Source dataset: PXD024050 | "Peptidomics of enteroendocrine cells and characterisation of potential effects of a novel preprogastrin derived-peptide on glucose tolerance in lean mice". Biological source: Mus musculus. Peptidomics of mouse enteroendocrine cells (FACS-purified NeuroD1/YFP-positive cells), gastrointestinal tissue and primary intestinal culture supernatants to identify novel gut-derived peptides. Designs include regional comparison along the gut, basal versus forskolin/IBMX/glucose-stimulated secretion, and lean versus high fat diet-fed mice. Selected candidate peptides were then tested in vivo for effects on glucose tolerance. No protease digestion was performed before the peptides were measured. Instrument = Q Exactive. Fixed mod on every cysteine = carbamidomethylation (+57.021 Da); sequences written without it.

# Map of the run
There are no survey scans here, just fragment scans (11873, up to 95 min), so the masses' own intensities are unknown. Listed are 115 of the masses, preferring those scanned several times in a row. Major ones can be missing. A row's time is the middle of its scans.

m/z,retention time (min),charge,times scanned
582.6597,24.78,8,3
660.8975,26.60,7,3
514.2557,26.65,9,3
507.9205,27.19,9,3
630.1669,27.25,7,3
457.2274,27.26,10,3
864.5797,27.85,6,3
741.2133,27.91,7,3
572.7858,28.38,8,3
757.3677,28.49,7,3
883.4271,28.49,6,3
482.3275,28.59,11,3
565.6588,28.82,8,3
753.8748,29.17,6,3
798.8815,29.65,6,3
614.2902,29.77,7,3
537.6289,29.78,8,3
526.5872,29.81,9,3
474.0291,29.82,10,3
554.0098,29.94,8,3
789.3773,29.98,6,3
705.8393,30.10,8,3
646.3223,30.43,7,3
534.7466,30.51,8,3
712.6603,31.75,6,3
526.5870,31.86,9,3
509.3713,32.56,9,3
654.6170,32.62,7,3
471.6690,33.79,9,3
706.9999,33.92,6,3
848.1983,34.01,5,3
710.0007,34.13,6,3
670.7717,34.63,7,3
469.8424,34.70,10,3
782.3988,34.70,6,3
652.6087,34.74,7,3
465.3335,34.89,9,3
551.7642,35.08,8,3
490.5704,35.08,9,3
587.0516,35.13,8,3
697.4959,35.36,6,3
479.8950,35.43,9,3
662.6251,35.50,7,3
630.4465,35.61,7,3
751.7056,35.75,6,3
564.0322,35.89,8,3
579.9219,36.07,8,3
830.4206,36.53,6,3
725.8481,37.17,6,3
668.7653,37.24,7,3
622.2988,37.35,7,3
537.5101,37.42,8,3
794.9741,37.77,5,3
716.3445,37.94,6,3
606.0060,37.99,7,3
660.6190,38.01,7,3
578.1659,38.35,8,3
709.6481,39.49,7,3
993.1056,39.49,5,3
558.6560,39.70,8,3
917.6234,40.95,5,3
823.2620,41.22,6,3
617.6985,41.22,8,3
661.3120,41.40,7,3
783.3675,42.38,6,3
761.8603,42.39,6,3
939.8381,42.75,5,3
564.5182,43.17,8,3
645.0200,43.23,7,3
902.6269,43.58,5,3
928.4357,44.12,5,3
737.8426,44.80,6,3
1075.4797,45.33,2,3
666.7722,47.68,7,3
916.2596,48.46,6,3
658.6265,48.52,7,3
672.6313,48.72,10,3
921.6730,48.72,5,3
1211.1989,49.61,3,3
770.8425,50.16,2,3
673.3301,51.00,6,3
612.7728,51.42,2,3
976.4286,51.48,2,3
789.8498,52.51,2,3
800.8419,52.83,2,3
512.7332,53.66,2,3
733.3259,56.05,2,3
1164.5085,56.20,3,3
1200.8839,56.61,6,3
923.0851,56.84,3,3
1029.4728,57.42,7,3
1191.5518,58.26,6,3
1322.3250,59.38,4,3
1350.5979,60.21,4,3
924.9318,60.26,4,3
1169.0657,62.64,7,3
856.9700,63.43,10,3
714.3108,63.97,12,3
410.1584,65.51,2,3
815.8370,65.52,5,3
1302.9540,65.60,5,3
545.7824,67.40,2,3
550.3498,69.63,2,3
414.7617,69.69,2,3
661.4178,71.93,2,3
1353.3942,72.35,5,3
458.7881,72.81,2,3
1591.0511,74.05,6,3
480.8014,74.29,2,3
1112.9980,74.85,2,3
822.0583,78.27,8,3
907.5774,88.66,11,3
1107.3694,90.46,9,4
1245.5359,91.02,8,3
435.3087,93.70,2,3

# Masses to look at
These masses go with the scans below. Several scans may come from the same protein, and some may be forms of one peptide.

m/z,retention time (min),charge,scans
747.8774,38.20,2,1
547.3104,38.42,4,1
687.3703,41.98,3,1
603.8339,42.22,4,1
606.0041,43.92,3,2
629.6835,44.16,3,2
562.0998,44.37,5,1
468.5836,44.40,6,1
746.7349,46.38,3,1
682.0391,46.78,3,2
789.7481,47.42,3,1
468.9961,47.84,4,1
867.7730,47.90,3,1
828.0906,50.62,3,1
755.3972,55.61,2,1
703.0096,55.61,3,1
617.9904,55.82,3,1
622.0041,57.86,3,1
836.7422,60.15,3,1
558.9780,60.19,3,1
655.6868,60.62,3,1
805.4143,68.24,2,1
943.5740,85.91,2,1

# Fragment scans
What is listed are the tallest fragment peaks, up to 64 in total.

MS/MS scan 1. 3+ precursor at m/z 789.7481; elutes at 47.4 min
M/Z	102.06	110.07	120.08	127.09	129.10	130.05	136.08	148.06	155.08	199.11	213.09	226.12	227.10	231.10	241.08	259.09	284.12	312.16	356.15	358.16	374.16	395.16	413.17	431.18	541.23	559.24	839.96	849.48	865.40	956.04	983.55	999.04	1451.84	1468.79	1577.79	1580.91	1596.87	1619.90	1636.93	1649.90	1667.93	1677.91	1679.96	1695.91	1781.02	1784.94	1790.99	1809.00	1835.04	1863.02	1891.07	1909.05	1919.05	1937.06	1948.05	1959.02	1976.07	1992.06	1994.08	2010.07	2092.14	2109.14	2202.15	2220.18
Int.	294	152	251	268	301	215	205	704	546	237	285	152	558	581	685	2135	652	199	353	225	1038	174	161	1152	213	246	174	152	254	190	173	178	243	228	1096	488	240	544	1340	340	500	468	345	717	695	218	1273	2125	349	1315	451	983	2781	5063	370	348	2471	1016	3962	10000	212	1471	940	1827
Top hit: EEVPQSRPILYRQVLQGPEE
Posterior probability: 99%
Protein: Proline-rich acidic protein 1 (Prap1, Q80XD8)
Assignments:
* 102.06 = a1
* 127.09 = internal GP-28
* 130.05 = y1-18
* 136.08 = imm Y
* 148.06 = y1
* 155.08 = internal GP
* 199.11 = internal PE-28
* 226.12 = internal PQ
* 227.10 = internal PE
* 231.10 = a2
* 241.08 = b2-18
* 259.09 = b2
* 284.12 = internal GPE
* 356.15 = y3-18
* 358.16 = b3
* 374.16 = y3
* 413.17 = y4-18
* 431.18 = y4
* 541.23 = y5-18
* 559.24 = y5
* 849.48 = y14^2
* 1468.79 = b12
* 1667.93 = a14
* 1677.91 = b14-18
* 1695.91 = b14
* 1781.02 = a15
* 1790.99 = b15-18
* 1809.00 = b15
* 1919.05 = b16-18
* 1937.06 = b16
* 1976.07 = b17-18
* 1992.06 = y17-18
* 1994.08 = b17
* 2010.07 = y17
* 2092.14 = y18-17
* 2109.14 = y18
* 2202.15 = b19-18
* 2220.18 = b19

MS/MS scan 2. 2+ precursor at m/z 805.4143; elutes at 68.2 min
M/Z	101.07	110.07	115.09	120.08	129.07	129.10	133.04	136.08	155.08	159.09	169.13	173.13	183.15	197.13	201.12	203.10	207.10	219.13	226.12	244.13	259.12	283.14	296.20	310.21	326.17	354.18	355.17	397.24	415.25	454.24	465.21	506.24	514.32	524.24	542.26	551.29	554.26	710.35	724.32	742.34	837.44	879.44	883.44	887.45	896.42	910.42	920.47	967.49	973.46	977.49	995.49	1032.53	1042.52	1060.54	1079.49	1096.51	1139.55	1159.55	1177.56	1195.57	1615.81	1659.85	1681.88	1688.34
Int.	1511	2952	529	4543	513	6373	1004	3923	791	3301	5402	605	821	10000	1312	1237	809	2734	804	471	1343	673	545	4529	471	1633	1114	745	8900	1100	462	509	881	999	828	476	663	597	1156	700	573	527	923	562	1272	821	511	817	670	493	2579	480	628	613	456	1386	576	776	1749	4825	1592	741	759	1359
Top hit: EAPGAGASTPAWVPVLS
Posterior probability: 90%
Protein: C-X-C motif chemokine 16 (Cxcl16, Q8BSU2)
Assignments:
* 159.09 = imm W
* 201.12 = y2-18
* 219.13 = y2
* 226.12 = internal APG
* 283.14 = internal PGAG
* 296.20 = internal VPV
* 310.21 = internal PVL
* 354.18 = internal PGAGA
* 355.17 = internal PAW
* 397.24 = y4-18
* 415.25 = y4
* 454.24 = internal PAWV
* 465.21 = b6-18
* 514.32 = y5
* 554.26 = b7
* 724.32 = b9-18
* 742.34 = b9
* 910.42 = b11
* 1096.51 = b12
* 1177.56 = b13-18
* 1195.57 = b13

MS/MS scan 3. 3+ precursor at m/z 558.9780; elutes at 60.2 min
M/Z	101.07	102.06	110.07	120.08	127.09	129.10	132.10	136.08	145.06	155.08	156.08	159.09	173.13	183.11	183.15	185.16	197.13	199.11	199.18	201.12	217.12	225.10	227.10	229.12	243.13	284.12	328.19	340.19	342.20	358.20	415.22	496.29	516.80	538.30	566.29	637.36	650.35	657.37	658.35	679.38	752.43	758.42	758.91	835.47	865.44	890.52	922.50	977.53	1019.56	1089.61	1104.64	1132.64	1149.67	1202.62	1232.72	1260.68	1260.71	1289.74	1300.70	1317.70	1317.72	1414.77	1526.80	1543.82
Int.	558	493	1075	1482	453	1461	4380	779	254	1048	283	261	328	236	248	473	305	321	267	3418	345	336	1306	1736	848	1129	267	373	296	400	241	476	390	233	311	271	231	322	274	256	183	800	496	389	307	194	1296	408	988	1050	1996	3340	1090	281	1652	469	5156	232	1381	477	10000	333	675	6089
Top hit: DILSHLRSPLQGPEL
Posterior probability: 99%
Protein: Proline-rich acidic protein 1 (Prap1, Q80XD8)
Assignments:
* 101.07 = imm Q
* 102.06 = imm E
* 110.07 = imm H
* 127.09 = internal GP-28
* 132.10 = y1
* 155.08 = internal GP
* 199.11 = internal PE-28
* 201.12 = a2
* 225.10 = internal SH
* 227.10 = internal PE
* 229.12 = b2
* 243.13 = y2-18
* 284.12 = internal GPE
* 340.19 = b6^2
* 342.20 = b3
* 358.20 = y3
* 415.22 = y4
* 538.30 = a5
* 566.29 = b5
* 650.35 = b12-18^2
* 658.35 = y12-18^2
* 679.38 = b6
* 835.47 = b7
* 922.50 = b8
* 1019.56 = b9
* 1104.64 = a10
* 1132.64 = b10
* 1260.71 = b11
* 1289.74 = a12
* 1300.70 = b12-17
* 1317.72 = b12
* 1414.77 = b13
* 1526.80 = b14-17
* 1543.82 = b14

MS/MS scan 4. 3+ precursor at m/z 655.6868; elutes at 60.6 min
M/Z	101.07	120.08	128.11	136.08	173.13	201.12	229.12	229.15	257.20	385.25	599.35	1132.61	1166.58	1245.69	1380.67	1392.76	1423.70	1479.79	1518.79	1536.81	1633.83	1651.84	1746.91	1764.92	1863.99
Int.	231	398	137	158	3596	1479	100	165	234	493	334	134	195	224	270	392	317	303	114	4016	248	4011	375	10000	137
Top hit: TVIDGSFIVRYDVDRPL
Posterior probability: 99%
Protein: Inter-alpha-trypsin inhibitor heavy chain H4 (ITIH4, Q3T052, Bos taurus), a common contaminant
Assignments:
* 120.08 = imm F
* 136.08 = imm Y
* 173.13 = a2
* 201.12 = b2
* 229.12 = internal ID
* 229.15 = y2
* 385.25 = y3
* 599.35 = y5
* 1132.61 = y9
* 1245.69 = y10
* 1392.76 = y11
* 1479.79 = y12
* 1518.79 = y13-18
* 1536.81 = y13
* 1633.83 = y14-18
* 1651.84 = y14
* 1746.91 = y15-18
* 1764.92 = y15
* 1863.99 = y16

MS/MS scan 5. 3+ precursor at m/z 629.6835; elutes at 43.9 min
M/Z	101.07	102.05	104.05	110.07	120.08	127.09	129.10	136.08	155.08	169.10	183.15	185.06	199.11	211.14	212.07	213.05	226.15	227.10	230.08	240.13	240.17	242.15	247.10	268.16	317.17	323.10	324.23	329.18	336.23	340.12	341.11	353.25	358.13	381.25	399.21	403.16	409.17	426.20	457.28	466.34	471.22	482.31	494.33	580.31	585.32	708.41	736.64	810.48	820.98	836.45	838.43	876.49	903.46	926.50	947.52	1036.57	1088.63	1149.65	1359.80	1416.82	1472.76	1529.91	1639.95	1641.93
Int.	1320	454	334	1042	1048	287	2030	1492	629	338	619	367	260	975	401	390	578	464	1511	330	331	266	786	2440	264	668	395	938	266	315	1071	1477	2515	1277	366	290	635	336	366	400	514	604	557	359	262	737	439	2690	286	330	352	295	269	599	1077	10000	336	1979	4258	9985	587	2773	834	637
Top hit: DNQLGPLLPEPKQKPAAA
Posterior probability: 99%
Protein: Proline-rich acidic protein 1 (Prap1, Q80XD8)
Assignments:
* 102.05 = imm E
* 127.09 = internal GP-28
* 155.08 = internal GP
* 169.10 = internal PA
* 183.15 = internal PL-28
* 199.11 = internal PE-28
* 211.14 = internal PL
* 212.07 = b2-18
* 213.05 = b2-17
* 226.15 = internal PK
* 227.10 = internal PE
* 230.08 = b2
* 240.13 = internal PAA
* 242.15 = internal QL
* 268.16 = internal LGP
* 324.23 = internal PLL
* 329.18 = y4
* 340.12 = b3-18
* 341.11 = b3-17
* 358.13 = b3
* 381.25 = internal LGPL
* 457.28 = y5
* 471.22 = b4
* 482.31 = internal PKQK
* 580.31 = internal PEPKQ
* 810.48 = y8
* 1036.57 = y10
* 1149.65 = y11
* 1359.80 = y13
* 1416.82 = y14
* 1529.91 = y15
* 1639.95 = y16-18

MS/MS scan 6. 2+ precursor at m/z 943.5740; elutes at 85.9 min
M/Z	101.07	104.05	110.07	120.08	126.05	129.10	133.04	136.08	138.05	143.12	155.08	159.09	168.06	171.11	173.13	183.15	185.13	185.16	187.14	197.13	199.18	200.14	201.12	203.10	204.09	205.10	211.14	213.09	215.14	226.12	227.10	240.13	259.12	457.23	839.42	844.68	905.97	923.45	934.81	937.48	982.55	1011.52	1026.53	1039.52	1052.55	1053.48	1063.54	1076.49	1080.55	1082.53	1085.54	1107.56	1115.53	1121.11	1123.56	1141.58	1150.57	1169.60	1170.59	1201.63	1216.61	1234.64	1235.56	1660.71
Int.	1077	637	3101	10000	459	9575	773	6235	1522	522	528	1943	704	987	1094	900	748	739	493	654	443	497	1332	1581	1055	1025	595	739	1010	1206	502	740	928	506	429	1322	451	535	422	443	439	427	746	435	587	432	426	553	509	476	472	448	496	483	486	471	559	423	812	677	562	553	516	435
Top hit: not identified

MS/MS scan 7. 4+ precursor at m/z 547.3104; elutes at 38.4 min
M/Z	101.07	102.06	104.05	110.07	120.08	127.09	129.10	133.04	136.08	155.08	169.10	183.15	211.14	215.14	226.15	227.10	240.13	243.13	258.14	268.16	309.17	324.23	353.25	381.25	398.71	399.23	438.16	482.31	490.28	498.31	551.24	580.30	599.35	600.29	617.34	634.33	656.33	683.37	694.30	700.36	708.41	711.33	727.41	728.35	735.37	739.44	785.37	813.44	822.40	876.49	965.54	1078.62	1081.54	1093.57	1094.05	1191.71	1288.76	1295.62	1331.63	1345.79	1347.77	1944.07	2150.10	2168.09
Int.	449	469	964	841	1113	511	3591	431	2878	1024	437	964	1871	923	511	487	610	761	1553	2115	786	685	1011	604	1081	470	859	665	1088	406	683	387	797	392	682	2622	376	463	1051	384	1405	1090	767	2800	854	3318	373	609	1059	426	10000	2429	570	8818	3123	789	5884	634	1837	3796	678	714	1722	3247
Top hit: LEKDNQLGPLLPEPKQKPAA
Posterior probability: 99%
Protein: Proline-rich acidic protein 1 (Prap1, Q80XD8)
Assignments:
* 101.07 = imm Q
* 102.06 = imm E
* 215.14 = a2
* 240.13 = y3-18
* 243.13 = b2
* 258.14 = y3
* 268.16 = internal LGP
* 324.23 = internal PLL
* 381.25 = internal LGPL
* 482.31 = internal PKQK
* 600.29 = b5
* 700.36 = a6
* 708.41 = internal PEPKQK
* 711.33 = b6-17
* 728.35 = b6
* 739.44 = y7
* 965.54 = y9
* 1078.62 = y10
* 1191.71 = y11
* 1288.76 = y12
* 1345.79 = y13
* 1944.07 = y18

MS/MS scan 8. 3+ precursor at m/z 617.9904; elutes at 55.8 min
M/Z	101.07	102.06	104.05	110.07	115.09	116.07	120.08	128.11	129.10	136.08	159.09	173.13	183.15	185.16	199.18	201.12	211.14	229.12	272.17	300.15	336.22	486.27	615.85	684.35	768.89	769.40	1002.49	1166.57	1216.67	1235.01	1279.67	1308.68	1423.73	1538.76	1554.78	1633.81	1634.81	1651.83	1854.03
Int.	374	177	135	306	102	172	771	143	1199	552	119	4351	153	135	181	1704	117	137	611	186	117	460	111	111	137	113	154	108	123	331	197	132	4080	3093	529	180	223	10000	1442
Compared with scan 4, the neutral mass is about 113.09 Da lighter. The peaks in common include that scan's b2. Shifted by that mass: that scan's y3 to 272.17 (y2 here), y5 to 486.27 (y4 here), y11 to 1279.67 (y10 here), y13 to 1423.73 (y12 here), y14 to 1538.76 (y13 here).
Top hit: TVIDGSFIVRYDVDRP
Posterior probability: 90%
Protein: Inter-alpha-trypsin inhibitor heavy chain H4 (ITIH4, Q3T052, Bos taurus), a common contaminant
Assignments:
* 116.07 = y1
* 120.08 = imm F
* 136.08 = imm Y
* 173.13 = a2
* 201.12 = b2
* 229.12 = internal ID
* 272.17 = y2
* 486.27 = y4
* 1002.49 = y8-17
* 1279.67 = y10
* 1423.73 = y12
* 1538.76 = y13
* 1634.81 = y14-17
* 1651.83 = y14

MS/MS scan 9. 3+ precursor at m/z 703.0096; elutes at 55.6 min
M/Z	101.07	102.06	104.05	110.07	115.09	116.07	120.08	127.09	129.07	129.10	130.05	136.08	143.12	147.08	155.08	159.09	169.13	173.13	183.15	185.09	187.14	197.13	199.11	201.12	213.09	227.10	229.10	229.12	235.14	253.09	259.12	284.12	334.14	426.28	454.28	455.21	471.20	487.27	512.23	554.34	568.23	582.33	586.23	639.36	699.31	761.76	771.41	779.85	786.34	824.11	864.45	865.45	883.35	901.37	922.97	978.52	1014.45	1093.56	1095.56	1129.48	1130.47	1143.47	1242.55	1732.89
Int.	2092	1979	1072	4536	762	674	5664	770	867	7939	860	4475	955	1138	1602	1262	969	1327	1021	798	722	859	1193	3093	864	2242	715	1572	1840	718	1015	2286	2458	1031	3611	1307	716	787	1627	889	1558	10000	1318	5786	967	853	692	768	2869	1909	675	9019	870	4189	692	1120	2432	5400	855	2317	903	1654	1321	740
Top hit: RSPLQGPELDLDSIDHPMS
Posterior probability: 99%
Protein: Proline-rich acidic protein 1 (Prap1, Q80XD8)
Assignments:
* 101.07 = imm Q
* 102.06 = imm E
* 104.05 = imm M
* 110.07 = imm H
* 127.09 = internal GP-28
* 155.08 = internal GP
* 173.13 = internal SI-28
* 185.09 = internal SP
* 201.12 = internal SI
* 227.10 = y4-18^2
* 229.10 = internal PM
* 229.12 = internal LD
* 253.09 = internal DH
* 284.12 = internal GPE
* 334.14 = y3
* 426.28 = a4
* 454.28 = b4
* 455.21 = internal PELD
* 471.20 = y4
* 554.34 = a5
* 568.23 = y5-18
* 582.33 = b5
* 586.23 = y5
* 639.36 = b6
* 699.31 = y6
* 786.34 = y7
* 865.45 = b8
* 883.35 = y8-18
* 901.37 = y8
* 978.52 = b9
* 1014.45 = y9
* 1093.56 = b10
* 1129.48 = y10
* 1242.55 = y11

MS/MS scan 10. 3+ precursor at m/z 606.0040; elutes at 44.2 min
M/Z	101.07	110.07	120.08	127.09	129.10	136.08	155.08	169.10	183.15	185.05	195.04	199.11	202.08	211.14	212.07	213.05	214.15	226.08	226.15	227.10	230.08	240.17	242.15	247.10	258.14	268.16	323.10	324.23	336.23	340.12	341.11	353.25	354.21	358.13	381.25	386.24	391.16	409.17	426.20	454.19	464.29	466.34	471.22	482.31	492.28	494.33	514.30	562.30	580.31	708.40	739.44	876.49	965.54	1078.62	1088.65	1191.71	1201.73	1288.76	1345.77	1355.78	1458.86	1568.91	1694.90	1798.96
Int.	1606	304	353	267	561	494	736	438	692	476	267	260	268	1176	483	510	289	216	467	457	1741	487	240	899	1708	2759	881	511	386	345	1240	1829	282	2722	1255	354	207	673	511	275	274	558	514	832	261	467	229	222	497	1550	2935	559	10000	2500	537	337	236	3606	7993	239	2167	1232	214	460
Relative to scan 5, the neutral mass is about 71.04 Da lighter. Recurring here: that scan's b2, b3 and b4. Shifted by that mass: that scan's y4 to 258.14 (y3 here), y5 to 386.24 (y4 here), y8 to 739.44 (y7 here), y10 to 965.54 (y9 here), y11 to 1078.62 (y10 here).
Top hit: DNQLGPLLPEPKQKPAA
Posterior probability: 99%
Protein: Proline-rich acidic protein 1 (Prap1, Q80XD8)
Assignments:
* 101.07 = imm Q
* 127.09 = internal GP-28
* 155.08 = internal GP
* 169.10 = internal PA
* 183.15 = internal PL-28
* 199.11 = internal PE-28
* 202.08 = a2
* 211.14 = internal PL
* 212.07 = b2-18
* 213.05 = b2-17
* 214.15 = internal QL-28
* 226.15 = internal PK
* 227.10 = internal PE
* 230.08 = b2
* 242.15 = internal QL
* 258.14 = y3
* 268.16 = internal LGP
* 324.23 = internal PLL
* 340.12 = b3-18
* 341.11 = b3-17
* 354.21 = internal PKQ
* 358.13 = b3
* 381.25 = internal LGPL
* 386.24 = y4
* 454.19 = b4-17
* 471.22 = b4
* 482.31 = internal PKQK
* 514.30 = y5
* 580.31 = internal PEPKQ
* 708.40 = internal PEPKQK
* 739.44 = y7
* 965.54 = y9
* 1078.62 = y10
* 1191.71 = y11
* 1288.76 = y12
* 1345.77 = y13
* 1458.86 = y14
* 1568.91 = y15-18

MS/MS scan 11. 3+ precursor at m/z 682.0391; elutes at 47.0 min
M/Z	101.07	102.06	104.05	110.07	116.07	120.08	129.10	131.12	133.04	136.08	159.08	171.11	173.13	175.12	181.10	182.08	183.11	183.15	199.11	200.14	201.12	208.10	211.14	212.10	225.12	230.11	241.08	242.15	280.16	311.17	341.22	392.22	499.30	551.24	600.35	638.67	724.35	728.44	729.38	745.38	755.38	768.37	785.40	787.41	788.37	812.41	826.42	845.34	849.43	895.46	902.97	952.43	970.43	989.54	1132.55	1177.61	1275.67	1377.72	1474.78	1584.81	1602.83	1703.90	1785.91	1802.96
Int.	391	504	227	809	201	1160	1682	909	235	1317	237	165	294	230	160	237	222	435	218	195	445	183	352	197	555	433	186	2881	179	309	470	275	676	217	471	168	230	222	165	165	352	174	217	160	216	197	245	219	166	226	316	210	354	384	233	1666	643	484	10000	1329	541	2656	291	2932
Top hit: LQVTQPTVGMNFKTPRGAV
Posterior probability: 99%
Protein: Small ribosomal subunit protein eS17 (Rps17, P63276)
Assignments:
* 101.07 = imm Q
* 104.05 = imm M
* 120.08 = imm F
* 171.11 = y2-18
* 173.13 = internal VT-28
* 181.10 = internal PT-18
* 183.11 = internal VT-18
* 199.11 = internal PT
* 201.12 = internal VT
* 212.10 = internal TQ-18
* 225.12 = b2-17
* 230.11 = internal TQ
* 242.15 = b2
* 341.22 = b3
* 499.30 = y5
* 600.35 = y6
* 728.44 = y7
* 729.38 = y14-17^2
* 989.54 = y9
* 1177.61 = y11
* 1377.72 = y13
* 1474.78 = y14
* 1584.81 = y15-18
* 1602.83 = y15
* 1703.90 = y16
* 1785.91 = y17-17
* 1802.96 = y17

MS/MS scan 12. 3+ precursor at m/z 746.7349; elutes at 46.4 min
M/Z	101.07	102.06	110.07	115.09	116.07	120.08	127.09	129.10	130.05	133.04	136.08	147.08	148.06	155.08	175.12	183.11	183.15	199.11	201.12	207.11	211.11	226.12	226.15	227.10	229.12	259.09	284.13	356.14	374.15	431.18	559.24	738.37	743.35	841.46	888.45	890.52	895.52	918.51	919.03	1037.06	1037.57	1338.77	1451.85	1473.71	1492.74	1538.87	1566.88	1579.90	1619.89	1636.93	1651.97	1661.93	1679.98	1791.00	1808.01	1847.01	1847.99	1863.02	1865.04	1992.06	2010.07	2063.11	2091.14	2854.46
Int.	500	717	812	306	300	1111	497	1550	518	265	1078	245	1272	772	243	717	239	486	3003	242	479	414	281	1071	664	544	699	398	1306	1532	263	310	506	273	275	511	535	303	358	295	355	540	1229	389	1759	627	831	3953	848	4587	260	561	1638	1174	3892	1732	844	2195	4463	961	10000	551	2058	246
Compared with scan 1, this peptide measures about 129.04 Da lighter. Recurring here: that scan's y1, y3, y4, y5 and y17. Moved by the same mass: scan 1's b3 to 229.12 (b2 here), b14 to 1566.88 (b13 here), b15 to 1679.98 (b14 here), b16 to 1808.01 (b15 here), b17 to 1865.04 (b16 here).
Top hit: EVPQSRPILYRQVLQGPEE
Posterior probability: 90%
Protein: Proline-rich acidic protein 1 (Prap1, Q80XD8)
Assignments:
* 101.07 = imm Q
* 102.06 = a1
* 127.09 = internal GP-28
* 130.05 = y1-18
* 136.08 = imm Y
* 148.06 = y1
* 155.08 = internal GP
* 199.11 = internal PE-28
* 201.12 = a2
* 211.11 = b2-18
* 226.12 = internal PQ
* 227.10 = internal PE
* 229.12 = b2
* 259.09 = y2-18
* 284.13 = internal GPE
* 356.14 = y3-18
* 374.15 = y3
* 431.18 = y4
* 559.24 = y5
* 1037.06 = b18-18^2
* 1538.87 = a13
* 1566.88 = b13
* 1651.97 = a14
* 1661.93 = b14-18
* 1679.98 = b14
* 1791.00 = b15-17
* 1808.01 = b15
* 1847.01 = b16-18
* 1847.99 = b16-17
* 1865.04 = b16
* 1992.06 = y17-18
* 2010.07 = y17
* 2091.14 = b18

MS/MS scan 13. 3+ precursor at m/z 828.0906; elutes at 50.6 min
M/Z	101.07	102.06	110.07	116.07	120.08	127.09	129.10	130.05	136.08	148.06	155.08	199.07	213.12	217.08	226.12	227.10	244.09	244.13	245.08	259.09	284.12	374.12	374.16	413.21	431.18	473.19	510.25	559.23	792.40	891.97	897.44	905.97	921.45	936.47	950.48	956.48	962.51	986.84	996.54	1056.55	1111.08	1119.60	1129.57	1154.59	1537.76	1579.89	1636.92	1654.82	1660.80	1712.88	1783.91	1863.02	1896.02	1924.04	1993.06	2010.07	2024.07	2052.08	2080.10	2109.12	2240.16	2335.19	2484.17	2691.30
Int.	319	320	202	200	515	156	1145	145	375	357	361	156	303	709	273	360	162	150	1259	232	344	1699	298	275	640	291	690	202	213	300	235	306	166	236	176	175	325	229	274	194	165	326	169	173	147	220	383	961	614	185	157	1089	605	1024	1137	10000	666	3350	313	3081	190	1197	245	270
Against scan 1, the neutral mass is about 115.03 Da heavier. The peaks in common include that scan's y1, y3, y4, y5 and y17. Shifted by that mass: that scan's b2 to 374.12 (b3 here), b3 to 473.19 (b4 here), b15 to 1924.04 (b16 here), b16 to 2052.08 (b17 here), b17 to 2109.12 (b18 here).
Top hit: DEEVPQSRPILYRQVLQGPEE
Posterior probability: 90%
Protein: Proline-rich acidic protein 1 (Prap1, Q80XD8)
Assignments:
* 101.07 = imm Q
* 102.06 = imm E
* 127.09 = internal GP-28
* 130.05 = y1-18
* 136.08 = imm Y
* 148.06 = y1
* 155.08 = internal GP
* 217.08 = a2
* 226.12 = internal PQ
* 227.10 = internal PE
* 245.08 = b2
* 259.09 = y2-18
* 284.12 = internal GPE
* 374.12 = b3
* 374.16 = y3
* 431.18 = y4
* 473.19 = b4
* 559.23 = y5
* 792.40 = b13^2
* 905.97 = b15^2
* 962.51 = b16^2
* 996.54 = y17-18^2
* 1111.08 = y19-17^2
* 1119.60 = y19^2
* 1896.02 = y16-17
* 1924.04 = b16
* 1993.06 = y17-17
* 2010.07 = y17
* 2052.08 = b17
* 2109.12 = b18
* 2335.19 = b20

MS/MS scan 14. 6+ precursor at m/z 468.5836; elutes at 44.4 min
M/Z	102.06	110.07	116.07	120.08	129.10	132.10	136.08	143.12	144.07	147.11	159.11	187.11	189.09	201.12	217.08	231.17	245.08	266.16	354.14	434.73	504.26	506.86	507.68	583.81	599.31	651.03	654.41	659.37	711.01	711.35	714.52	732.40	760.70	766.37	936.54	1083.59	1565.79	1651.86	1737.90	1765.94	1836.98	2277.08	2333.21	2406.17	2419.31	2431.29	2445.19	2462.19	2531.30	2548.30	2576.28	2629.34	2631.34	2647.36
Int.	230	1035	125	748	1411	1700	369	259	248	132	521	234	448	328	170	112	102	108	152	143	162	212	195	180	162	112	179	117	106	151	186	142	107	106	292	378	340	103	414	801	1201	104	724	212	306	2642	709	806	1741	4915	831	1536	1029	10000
Top hit: DTHKSEIAHRFKDLGEEHFKGLVL
Posterior probability: 90%
Protein: Albumin (ALB, P02769, Bos taurus), a common contaminant
Assignments:
* 102.06 = imm E
* 110.07 = imm H
* 120.08 = imm F
* 132.10 = y1
* 189.09 = a2
* 217.08 = b2
* 231.17 = y2
* 354.14 = b3
* 711.01 = b18^3
* 1565.79 = b13
* 2406.17 = b20
* 2445.19 = b21-18
* 2548.30 = a22
* 2576.28 = b22

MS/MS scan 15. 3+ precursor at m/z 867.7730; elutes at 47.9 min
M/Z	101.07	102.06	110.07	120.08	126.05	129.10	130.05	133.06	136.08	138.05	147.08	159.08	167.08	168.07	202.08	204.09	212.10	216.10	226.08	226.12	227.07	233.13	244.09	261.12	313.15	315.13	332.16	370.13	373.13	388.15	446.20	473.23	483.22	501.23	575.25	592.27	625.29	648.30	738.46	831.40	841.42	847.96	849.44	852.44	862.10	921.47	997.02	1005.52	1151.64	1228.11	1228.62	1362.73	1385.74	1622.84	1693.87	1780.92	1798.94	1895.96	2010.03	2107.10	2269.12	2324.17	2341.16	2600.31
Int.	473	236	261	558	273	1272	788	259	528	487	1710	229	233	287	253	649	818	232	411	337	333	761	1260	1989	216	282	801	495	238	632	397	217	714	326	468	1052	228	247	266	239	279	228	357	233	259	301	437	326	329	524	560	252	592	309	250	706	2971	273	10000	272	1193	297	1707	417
Top hit: ADNSIFPKVRTGVPSQTPNPYANQ
Posterior probability: 90%
Protein: Mucin-13 (Muc13, P19467)
Assignments:
* 101.07 = imm Q
* 120.08 = imm F
* 130.05 = y1-17
* 136.08 = imm Y
* 147.08 = y1
* 159.08 = a2
* 202.08 = internal NS
* 212.10 = internal PN
* 216.10 = internal SQ
* 244.09 = y2-17
* 261.12 = y2
* 313.15 = internal PSQ
* 315.13 = y3-17
* 332.16 = y3
* 370.13 = b4-18
* 388.15 = b4
* 446.20 = internal NPYA
* 473.23 = a5
* 483.22 = b5-18
* 501.23 = b5
* 575.25 = y5-17
* 592.27 = y5
* 625.29 = internal PSQTPN
* 648.30 = b6
* 849.44 = b16^2
* 862.10 = prec-17^3
* 997.02 = b19-17^2
* 1005.52 = b19^2
* 1228.11 = b23^2
* 1385.74 = b13
* 1780.92 = b17-18
* 1798.94 = b17
* 2010.03 = b19
* 2107.10 = b20
* 2324.17 = b22-17
* 2341.16 = b22

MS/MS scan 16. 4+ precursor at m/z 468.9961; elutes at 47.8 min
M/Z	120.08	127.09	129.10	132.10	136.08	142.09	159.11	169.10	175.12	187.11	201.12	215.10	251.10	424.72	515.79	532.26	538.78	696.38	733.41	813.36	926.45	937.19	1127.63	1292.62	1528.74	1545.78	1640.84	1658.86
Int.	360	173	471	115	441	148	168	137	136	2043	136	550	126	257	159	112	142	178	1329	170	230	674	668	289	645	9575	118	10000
Top hit: DVIPRSEVEDAIRMSR
Posterior probability: 90%
Protein: Angiotensin-converting enzyme 2 (Ace2, Q8R0I0)
Assignments:
* 175.12 = y1
* 187.11 = a2
* 215.10 = b2
* 424.72 = y7^2
* 532.26 = y4-17
* 538.78 = y9^2
* 733.41 = y6
* 1292.62 = y11
* 1528.74 = y13-17
* 1545.78 = y13
* 1640.84 = y14-18
* 1658.86 = y14

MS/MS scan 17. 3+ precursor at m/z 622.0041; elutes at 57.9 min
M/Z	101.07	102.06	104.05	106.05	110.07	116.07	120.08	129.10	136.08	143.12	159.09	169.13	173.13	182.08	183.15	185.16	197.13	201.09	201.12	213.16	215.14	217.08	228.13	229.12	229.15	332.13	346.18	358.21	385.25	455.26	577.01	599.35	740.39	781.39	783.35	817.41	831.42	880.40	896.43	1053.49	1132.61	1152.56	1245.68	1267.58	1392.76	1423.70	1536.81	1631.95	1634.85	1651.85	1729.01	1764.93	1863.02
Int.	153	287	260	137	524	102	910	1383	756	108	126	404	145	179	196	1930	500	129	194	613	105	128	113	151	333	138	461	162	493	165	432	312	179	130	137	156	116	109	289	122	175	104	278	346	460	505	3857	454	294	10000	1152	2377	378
Compared with scan 4, the neutral mass is about 101.05 Da lighter. Shared peaks include that scan's y3, y5, y9, y10, y11, y13, y14 and y15.
Top hit: VIDGSFIVRYDVDRPL
Posterior probability: 99%
Protein: Inter-alpha-trypsin inhibitor heavy chain H4 (ITIH4, Q3T052, Bos taurus), a common contaminant
Assignments:
* 120.08 = imm F
* 136.08 = imm Y
* 185.16 = a2
* 201.12 = internal ID-28
* 213.16 = b2
* 229.12 = internal ID
* 229.15 = y2
* 385.25 = y3
* 599.35 = y5
* 740.39 = y12^2
* 817.41 = y14-18^2
* 1132.61 = y9
* 1245.68 = y10
* 1392.76 = y11
* 1536.81 = y13
* 1651.85 = y14
* 1764.93 = y15

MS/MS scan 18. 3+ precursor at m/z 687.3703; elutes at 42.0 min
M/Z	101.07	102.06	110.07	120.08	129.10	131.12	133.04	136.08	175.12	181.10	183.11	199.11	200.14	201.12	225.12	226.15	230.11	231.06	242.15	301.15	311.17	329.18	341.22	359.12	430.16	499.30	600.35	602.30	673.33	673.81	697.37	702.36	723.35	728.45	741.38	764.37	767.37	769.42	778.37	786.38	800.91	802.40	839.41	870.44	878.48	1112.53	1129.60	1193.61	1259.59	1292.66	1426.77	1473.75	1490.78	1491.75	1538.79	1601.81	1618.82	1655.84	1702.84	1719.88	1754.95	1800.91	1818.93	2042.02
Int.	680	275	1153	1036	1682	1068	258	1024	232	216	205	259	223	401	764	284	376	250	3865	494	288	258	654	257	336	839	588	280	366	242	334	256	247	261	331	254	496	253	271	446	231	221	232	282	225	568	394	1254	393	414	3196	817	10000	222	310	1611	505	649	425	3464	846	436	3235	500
Relative to scan 11, the neutral mass is about 15.99 Da heavier. The peaks in common include scan 11's b2, b3, y5, y6 and y7. Moved by the same mass: scan 11's y11 to 1193.61, y14 to 1490.78, y15 to 1618.82, y16 to 1719.88, y17 to 1818.93.
Top hit: LQVTQPTVGM(ox)NFKTPRGAV
Posterior probability: 99%
Protein: Small ribosomal subunit protein eS17 (Rps17, P63276)
Assignments:
* 101.07 = imm Q
* 120.08 = imm F
* 181.10 = internal PT-18
* 183.11 = internal VT-18
* 199.11 = internal PT
* 201.12 = internal VT
* 225.12 = b2-17
* 230.11 = internal TQ
* 242.15 = b2
* 311.17 = internal QVT-18
* 329.18 = internal QVT
* 341.22 = b3
* 499.30 = y5
* 600.35 = y6
* 697.37 = y13^2
* 728.45 = y7
* 800.91 = y15-18^2
* 1193.61 = y11
* 1292.66 = y12
* 1473.75 = y14-17
* 1490.78 = y14
* 1601.81 = y15-17
* 1618.82 = y15
* 1702.84 = y16-17
* 1719.88 = y16
* 1754.95 = y17-64
* 1800.91 = y17-18
* 1818.93 = y17

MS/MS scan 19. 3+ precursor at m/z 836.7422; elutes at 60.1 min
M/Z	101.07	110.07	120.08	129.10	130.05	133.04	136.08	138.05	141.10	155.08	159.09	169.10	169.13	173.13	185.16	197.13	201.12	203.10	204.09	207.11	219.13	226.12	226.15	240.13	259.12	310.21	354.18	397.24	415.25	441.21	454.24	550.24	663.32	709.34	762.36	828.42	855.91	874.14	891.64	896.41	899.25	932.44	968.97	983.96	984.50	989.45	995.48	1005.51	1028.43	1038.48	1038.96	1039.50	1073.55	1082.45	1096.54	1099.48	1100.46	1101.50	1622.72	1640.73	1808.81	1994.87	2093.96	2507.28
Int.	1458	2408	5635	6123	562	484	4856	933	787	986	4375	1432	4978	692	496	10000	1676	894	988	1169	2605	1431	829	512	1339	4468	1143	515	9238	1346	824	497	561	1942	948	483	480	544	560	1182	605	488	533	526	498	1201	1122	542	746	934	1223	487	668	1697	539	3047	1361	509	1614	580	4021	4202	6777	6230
Compared with scan 2, this peptide measures about 898.39 Da heavier. Shared peaks include that scan's y2 and y4. Moved by the same mass: scan 2's b9 to 1640.73 (b16 here), b11 to 1808.81 (b18 here), b12 to 1994.87 (b19 here), b13 to 2093.96 (b20 here).
Top hit: QQDDRQQEAPGAGASTPAWVPVLS
Posterior probability: 90%
Protein: C-X-C motif chemokine 16 (Cxcl16, Q8BSU2)
Assignments:
* 101.07 = a1
* 159.09 = imm W
* 201.12 = y2-18
* 219.13 = y2
* 226.12 = internal APG
* 310.21 = internal PVL
* 354.18 = internal PGAGA
* 397.24 = y4-18
* 415.25 = y4
* 454.24 = internal PAWV
* 550.24 = b9^2
* 896.41 = b18-17^2
* 989.45 = b19-17^2
* 1028.43 = b8
* 1038.48 = b20-18^2
* 1038.96 = b20-17^2
* 1082.45 = b9-17
* 1099.48 = b9
* 1622.72 = b16-18
* 1640.73 = b16
* 1808.81 = b18
* 1994.87 = b19
* 2093.96 = b20

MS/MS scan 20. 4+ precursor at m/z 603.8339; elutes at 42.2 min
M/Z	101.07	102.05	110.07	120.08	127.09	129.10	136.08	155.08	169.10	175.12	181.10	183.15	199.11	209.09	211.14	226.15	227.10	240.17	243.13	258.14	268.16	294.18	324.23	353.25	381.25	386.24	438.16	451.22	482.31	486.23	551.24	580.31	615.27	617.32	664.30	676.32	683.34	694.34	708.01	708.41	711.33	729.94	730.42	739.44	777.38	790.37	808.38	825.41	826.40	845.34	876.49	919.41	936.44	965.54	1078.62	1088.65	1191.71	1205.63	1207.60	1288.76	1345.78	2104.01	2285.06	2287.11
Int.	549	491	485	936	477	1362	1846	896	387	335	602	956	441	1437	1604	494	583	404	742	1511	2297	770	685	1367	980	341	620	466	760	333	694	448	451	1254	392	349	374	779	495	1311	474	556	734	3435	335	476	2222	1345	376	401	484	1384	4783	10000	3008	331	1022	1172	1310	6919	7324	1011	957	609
Relative to scan 7, this peptide measures about 226.09 Da heavier. Recurring here: that scan's y3, y7, y9, y10, y11, y12 and y13. Shifted by that mass: that scan's b5 to 826.40 (b7 here).
Top hit: EPLEKDNQLGPLLPEPKQKPAA
Posterior probability: 99%
Protein: Proline-rich acidic protein 1 (Prap1, Q80XD8)
Assignments:
* 102.05 = a1
* 127.09 = internal GP-28
* 155.08 = internal GP
* 169.10 = internal PA
* 183.15 = internal PL-28
* 199.11 = a2
* 209.09 = b2-18
* 211.14 = internal PL
* 226.15 = internal PK
* 227.10 = b2
* 243.13 = internal LE
* 258.14 = y3
* 268.16 = internal LGP
* 324.23 = internal PLL
* 381.25 = internal LGPL
* 386.24 = y4
* 451.22 = b4-18
* 482.31 = internal PKQK
* 486.23 = internal KDNQ
* 580.31 = internal PEPKQ
* 694.34 = b6-18
* 708.41 = internal PEPKQK
* 729.94 = y14^2
* 739.44 = y7
* 808.38 = b7-18
* 826.40 = b7
* 936.44 = b8-18
* 965.54 = y9
* 1078.62 = y10
* 1191.71 = y11
* 1288.76 = y12
* 1345.78 = y13

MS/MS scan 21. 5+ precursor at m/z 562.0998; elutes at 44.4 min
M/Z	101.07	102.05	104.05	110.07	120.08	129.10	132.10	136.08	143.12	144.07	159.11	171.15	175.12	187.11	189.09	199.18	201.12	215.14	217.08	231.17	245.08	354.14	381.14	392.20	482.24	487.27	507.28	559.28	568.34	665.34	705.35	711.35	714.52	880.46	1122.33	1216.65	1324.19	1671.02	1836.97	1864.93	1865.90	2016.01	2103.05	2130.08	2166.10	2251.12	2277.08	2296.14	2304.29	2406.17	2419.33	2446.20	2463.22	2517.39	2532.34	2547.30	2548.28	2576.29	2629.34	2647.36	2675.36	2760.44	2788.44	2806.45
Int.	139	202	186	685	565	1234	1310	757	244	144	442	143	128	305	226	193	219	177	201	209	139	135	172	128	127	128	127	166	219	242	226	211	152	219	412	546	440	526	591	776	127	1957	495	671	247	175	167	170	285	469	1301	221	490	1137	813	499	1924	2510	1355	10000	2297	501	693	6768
The same neutral mass as scan 14, in a different charge state and at about the same time. The peaks in common include that scan's b2, b3, b20, b22, y1 and y2.
Top hit: DTHKSEIAHRFKDLGEEHFKGLVL
Posterior probability: 90%
Protein: Albumin (ALB, P02769, Bos taurus), a common contaminant
Assignments:
* 102.05 = imm E
* 110.07 = imm H
* 120.08 = imm F
* 132.10 = y1
* 189.09 = a2
* 217.08 = b2
* 231.17 = y2
* 354.14 = b3
* 482.24 = b4
* 665.34 = b17^3
* 1864.93 = b16
* 2406.17 = b20
* 2446.20 = b21-17
* 2463.22 = b21
* 2576.29 = b22
* 2647.36 = a23
* 2675.36 = b23
* 2806.45 = prec

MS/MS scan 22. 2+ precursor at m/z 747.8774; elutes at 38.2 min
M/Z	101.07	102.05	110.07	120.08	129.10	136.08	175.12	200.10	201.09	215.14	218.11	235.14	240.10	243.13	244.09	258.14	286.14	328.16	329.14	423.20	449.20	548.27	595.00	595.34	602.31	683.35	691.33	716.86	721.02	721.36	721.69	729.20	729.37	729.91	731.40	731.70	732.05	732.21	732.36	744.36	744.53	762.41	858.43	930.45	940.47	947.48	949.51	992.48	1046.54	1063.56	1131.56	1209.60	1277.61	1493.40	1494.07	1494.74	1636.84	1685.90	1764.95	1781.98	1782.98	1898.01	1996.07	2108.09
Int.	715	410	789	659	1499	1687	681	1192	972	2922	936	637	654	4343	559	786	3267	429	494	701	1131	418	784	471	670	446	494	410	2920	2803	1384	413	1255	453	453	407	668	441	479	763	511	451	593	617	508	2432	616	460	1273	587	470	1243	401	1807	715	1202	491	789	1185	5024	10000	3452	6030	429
Top hit: DGIYVSEKGTVQQA
Posterior probability: 90%
Protein: Large ribosomal subunit protein uL6 (Rpl9, P51410)
Assignments:
* 101.07 = imm Q
* 102.05 = imm E
* 136.08 = imm Y
* 200.10 = y2-18
* 201.09 = y2-17
* 218.11 = y2
* 258.14 = a3
* 286.14 = b3
* 328.16 = y3-18
* 329.14 = y3-17
* 449.20 = b4
* 548.27 = b5
* 731.40 = y7
* 930.45 = y9-17
* 947.48 = y9
* 1046.54 = y10
* 1131.56 = b11-18
* 1209.60 = y11
* 1277.61 = b12
* 1494.74 = prec

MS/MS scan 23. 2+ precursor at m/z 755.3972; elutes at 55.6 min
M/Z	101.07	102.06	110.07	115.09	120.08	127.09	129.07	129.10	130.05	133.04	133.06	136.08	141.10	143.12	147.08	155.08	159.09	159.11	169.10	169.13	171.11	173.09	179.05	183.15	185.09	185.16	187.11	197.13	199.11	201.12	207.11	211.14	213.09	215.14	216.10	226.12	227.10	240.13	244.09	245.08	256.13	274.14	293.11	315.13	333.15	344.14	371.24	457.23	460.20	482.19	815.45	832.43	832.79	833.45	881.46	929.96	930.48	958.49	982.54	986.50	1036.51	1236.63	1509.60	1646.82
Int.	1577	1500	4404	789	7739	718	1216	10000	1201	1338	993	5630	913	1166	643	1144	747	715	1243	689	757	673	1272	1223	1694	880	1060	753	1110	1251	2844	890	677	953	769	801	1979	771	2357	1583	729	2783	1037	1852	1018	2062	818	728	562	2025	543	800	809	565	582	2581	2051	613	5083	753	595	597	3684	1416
Top hit: DEVLAPGGRDLLPSA
Posterior probability: 90%
Protein: Protein FAM83H (Fam83h, Q148V8)
Assignments:
* 102.06 = imm E
* 245.08 = b2
* 256.13 = y3-18
* 274.14 = y3
* 344.14 = b3
* 457.23 = b4
* 982.54 = y10
* 1236.63 = b12

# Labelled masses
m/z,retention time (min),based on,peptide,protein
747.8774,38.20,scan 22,DGIYVSEKGTVQQA,Rpl9
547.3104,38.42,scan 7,LEKDNQLGPLLPEPKQKPAA,Prap1
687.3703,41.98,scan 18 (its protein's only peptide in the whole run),LQVTQPTVGM(ox)NFKTPRGAV,Rps17 (rests on one peptide)
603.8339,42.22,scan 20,EPLEKDNQLGPLLPEPKQKPAA,Prap1
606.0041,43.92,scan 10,DNQLGPLLPEPKQKPAA,Prap1
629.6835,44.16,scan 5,DNQLGPLLPEPKQKPAAA,Prap1
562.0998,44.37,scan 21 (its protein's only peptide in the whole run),DTHKSEIAHRFKDLGEEHFKGLVL,"ALB of Bos taurus, a contaminant (rests on one peptide)"
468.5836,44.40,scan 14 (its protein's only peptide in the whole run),DTHKSEIAHRFKDLGEEHFKGLVL,"ALB of Bos taurus, a contaminant (rests on one peptide)"
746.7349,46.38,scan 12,EVPQSRPILYRQVLQGPEE,Prap1
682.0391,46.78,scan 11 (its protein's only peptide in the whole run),LQVTQPTVGMNFKTPRGAV,Rps17 (rests on one peptide)
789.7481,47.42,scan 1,EEVPQSRPILYRQVLQGPEE,Prap1
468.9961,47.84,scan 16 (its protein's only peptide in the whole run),DVIPRSEVEDAIRMSR,Ace2 (rests on one peptide)
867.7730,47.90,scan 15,ADNSIFPKVRTGVPSQTPNPYANQ,Muc13
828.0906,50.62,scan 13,DEEVPQSRPILYRQVLQGPEE,Prap1
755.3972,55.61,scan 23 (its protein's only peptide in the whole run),DEVLAPGGRDLLPSA,Fam83h (rests on one peptide)
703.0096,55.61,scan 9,RSPLQGPELDLDSIDHPMS,Prap1
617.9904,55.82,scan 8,TVIDGSFIVRYDVDRP,"ITIH4 of Bos taurus, a contaminant"
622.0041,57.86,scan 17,VIDGSFIVRYDVDRPL,"ITIH4 of Bos taurus, a contaminant"
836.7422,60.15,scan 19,QQDDRQQEAPGAGASTPAWVPVLS,Cxcl16
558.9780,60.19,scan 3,DILSHLRSPLQGPEL,Prap1
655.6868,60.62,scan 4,TVIDGSFIVRYDVDRPL,"ITIH4 of Bos taurus, a contaminant"
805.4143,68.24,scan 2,EAPGAGASTPAWVPVLS,Cxcl16
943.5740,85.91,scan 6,no label,-

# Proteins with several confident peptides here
- Scans 1, 3, 5, 7, 9, 10, 12, 13 and 20: 9 peptides of Proline-rich acidic protein 1 (Prap1, Q80XD8). These scans cover residues 51-73, 88-112 and 117-137 of its 149 residues.
- Scans 2 and 19: 2 peptides of C-X-C motif chemokine 16 (Cxcl16, Q8BSU2). These scans cover residues 183-206 of its 246 residues.
- Scans 4, 8 and 17: 3 peptides of Inter-alpha-trypsin inhibitor heavy chain H4 (ITIH4, Q3T052, Bos taurus), a common contaminant. These scans cover residues 232-248 of its 916 residues.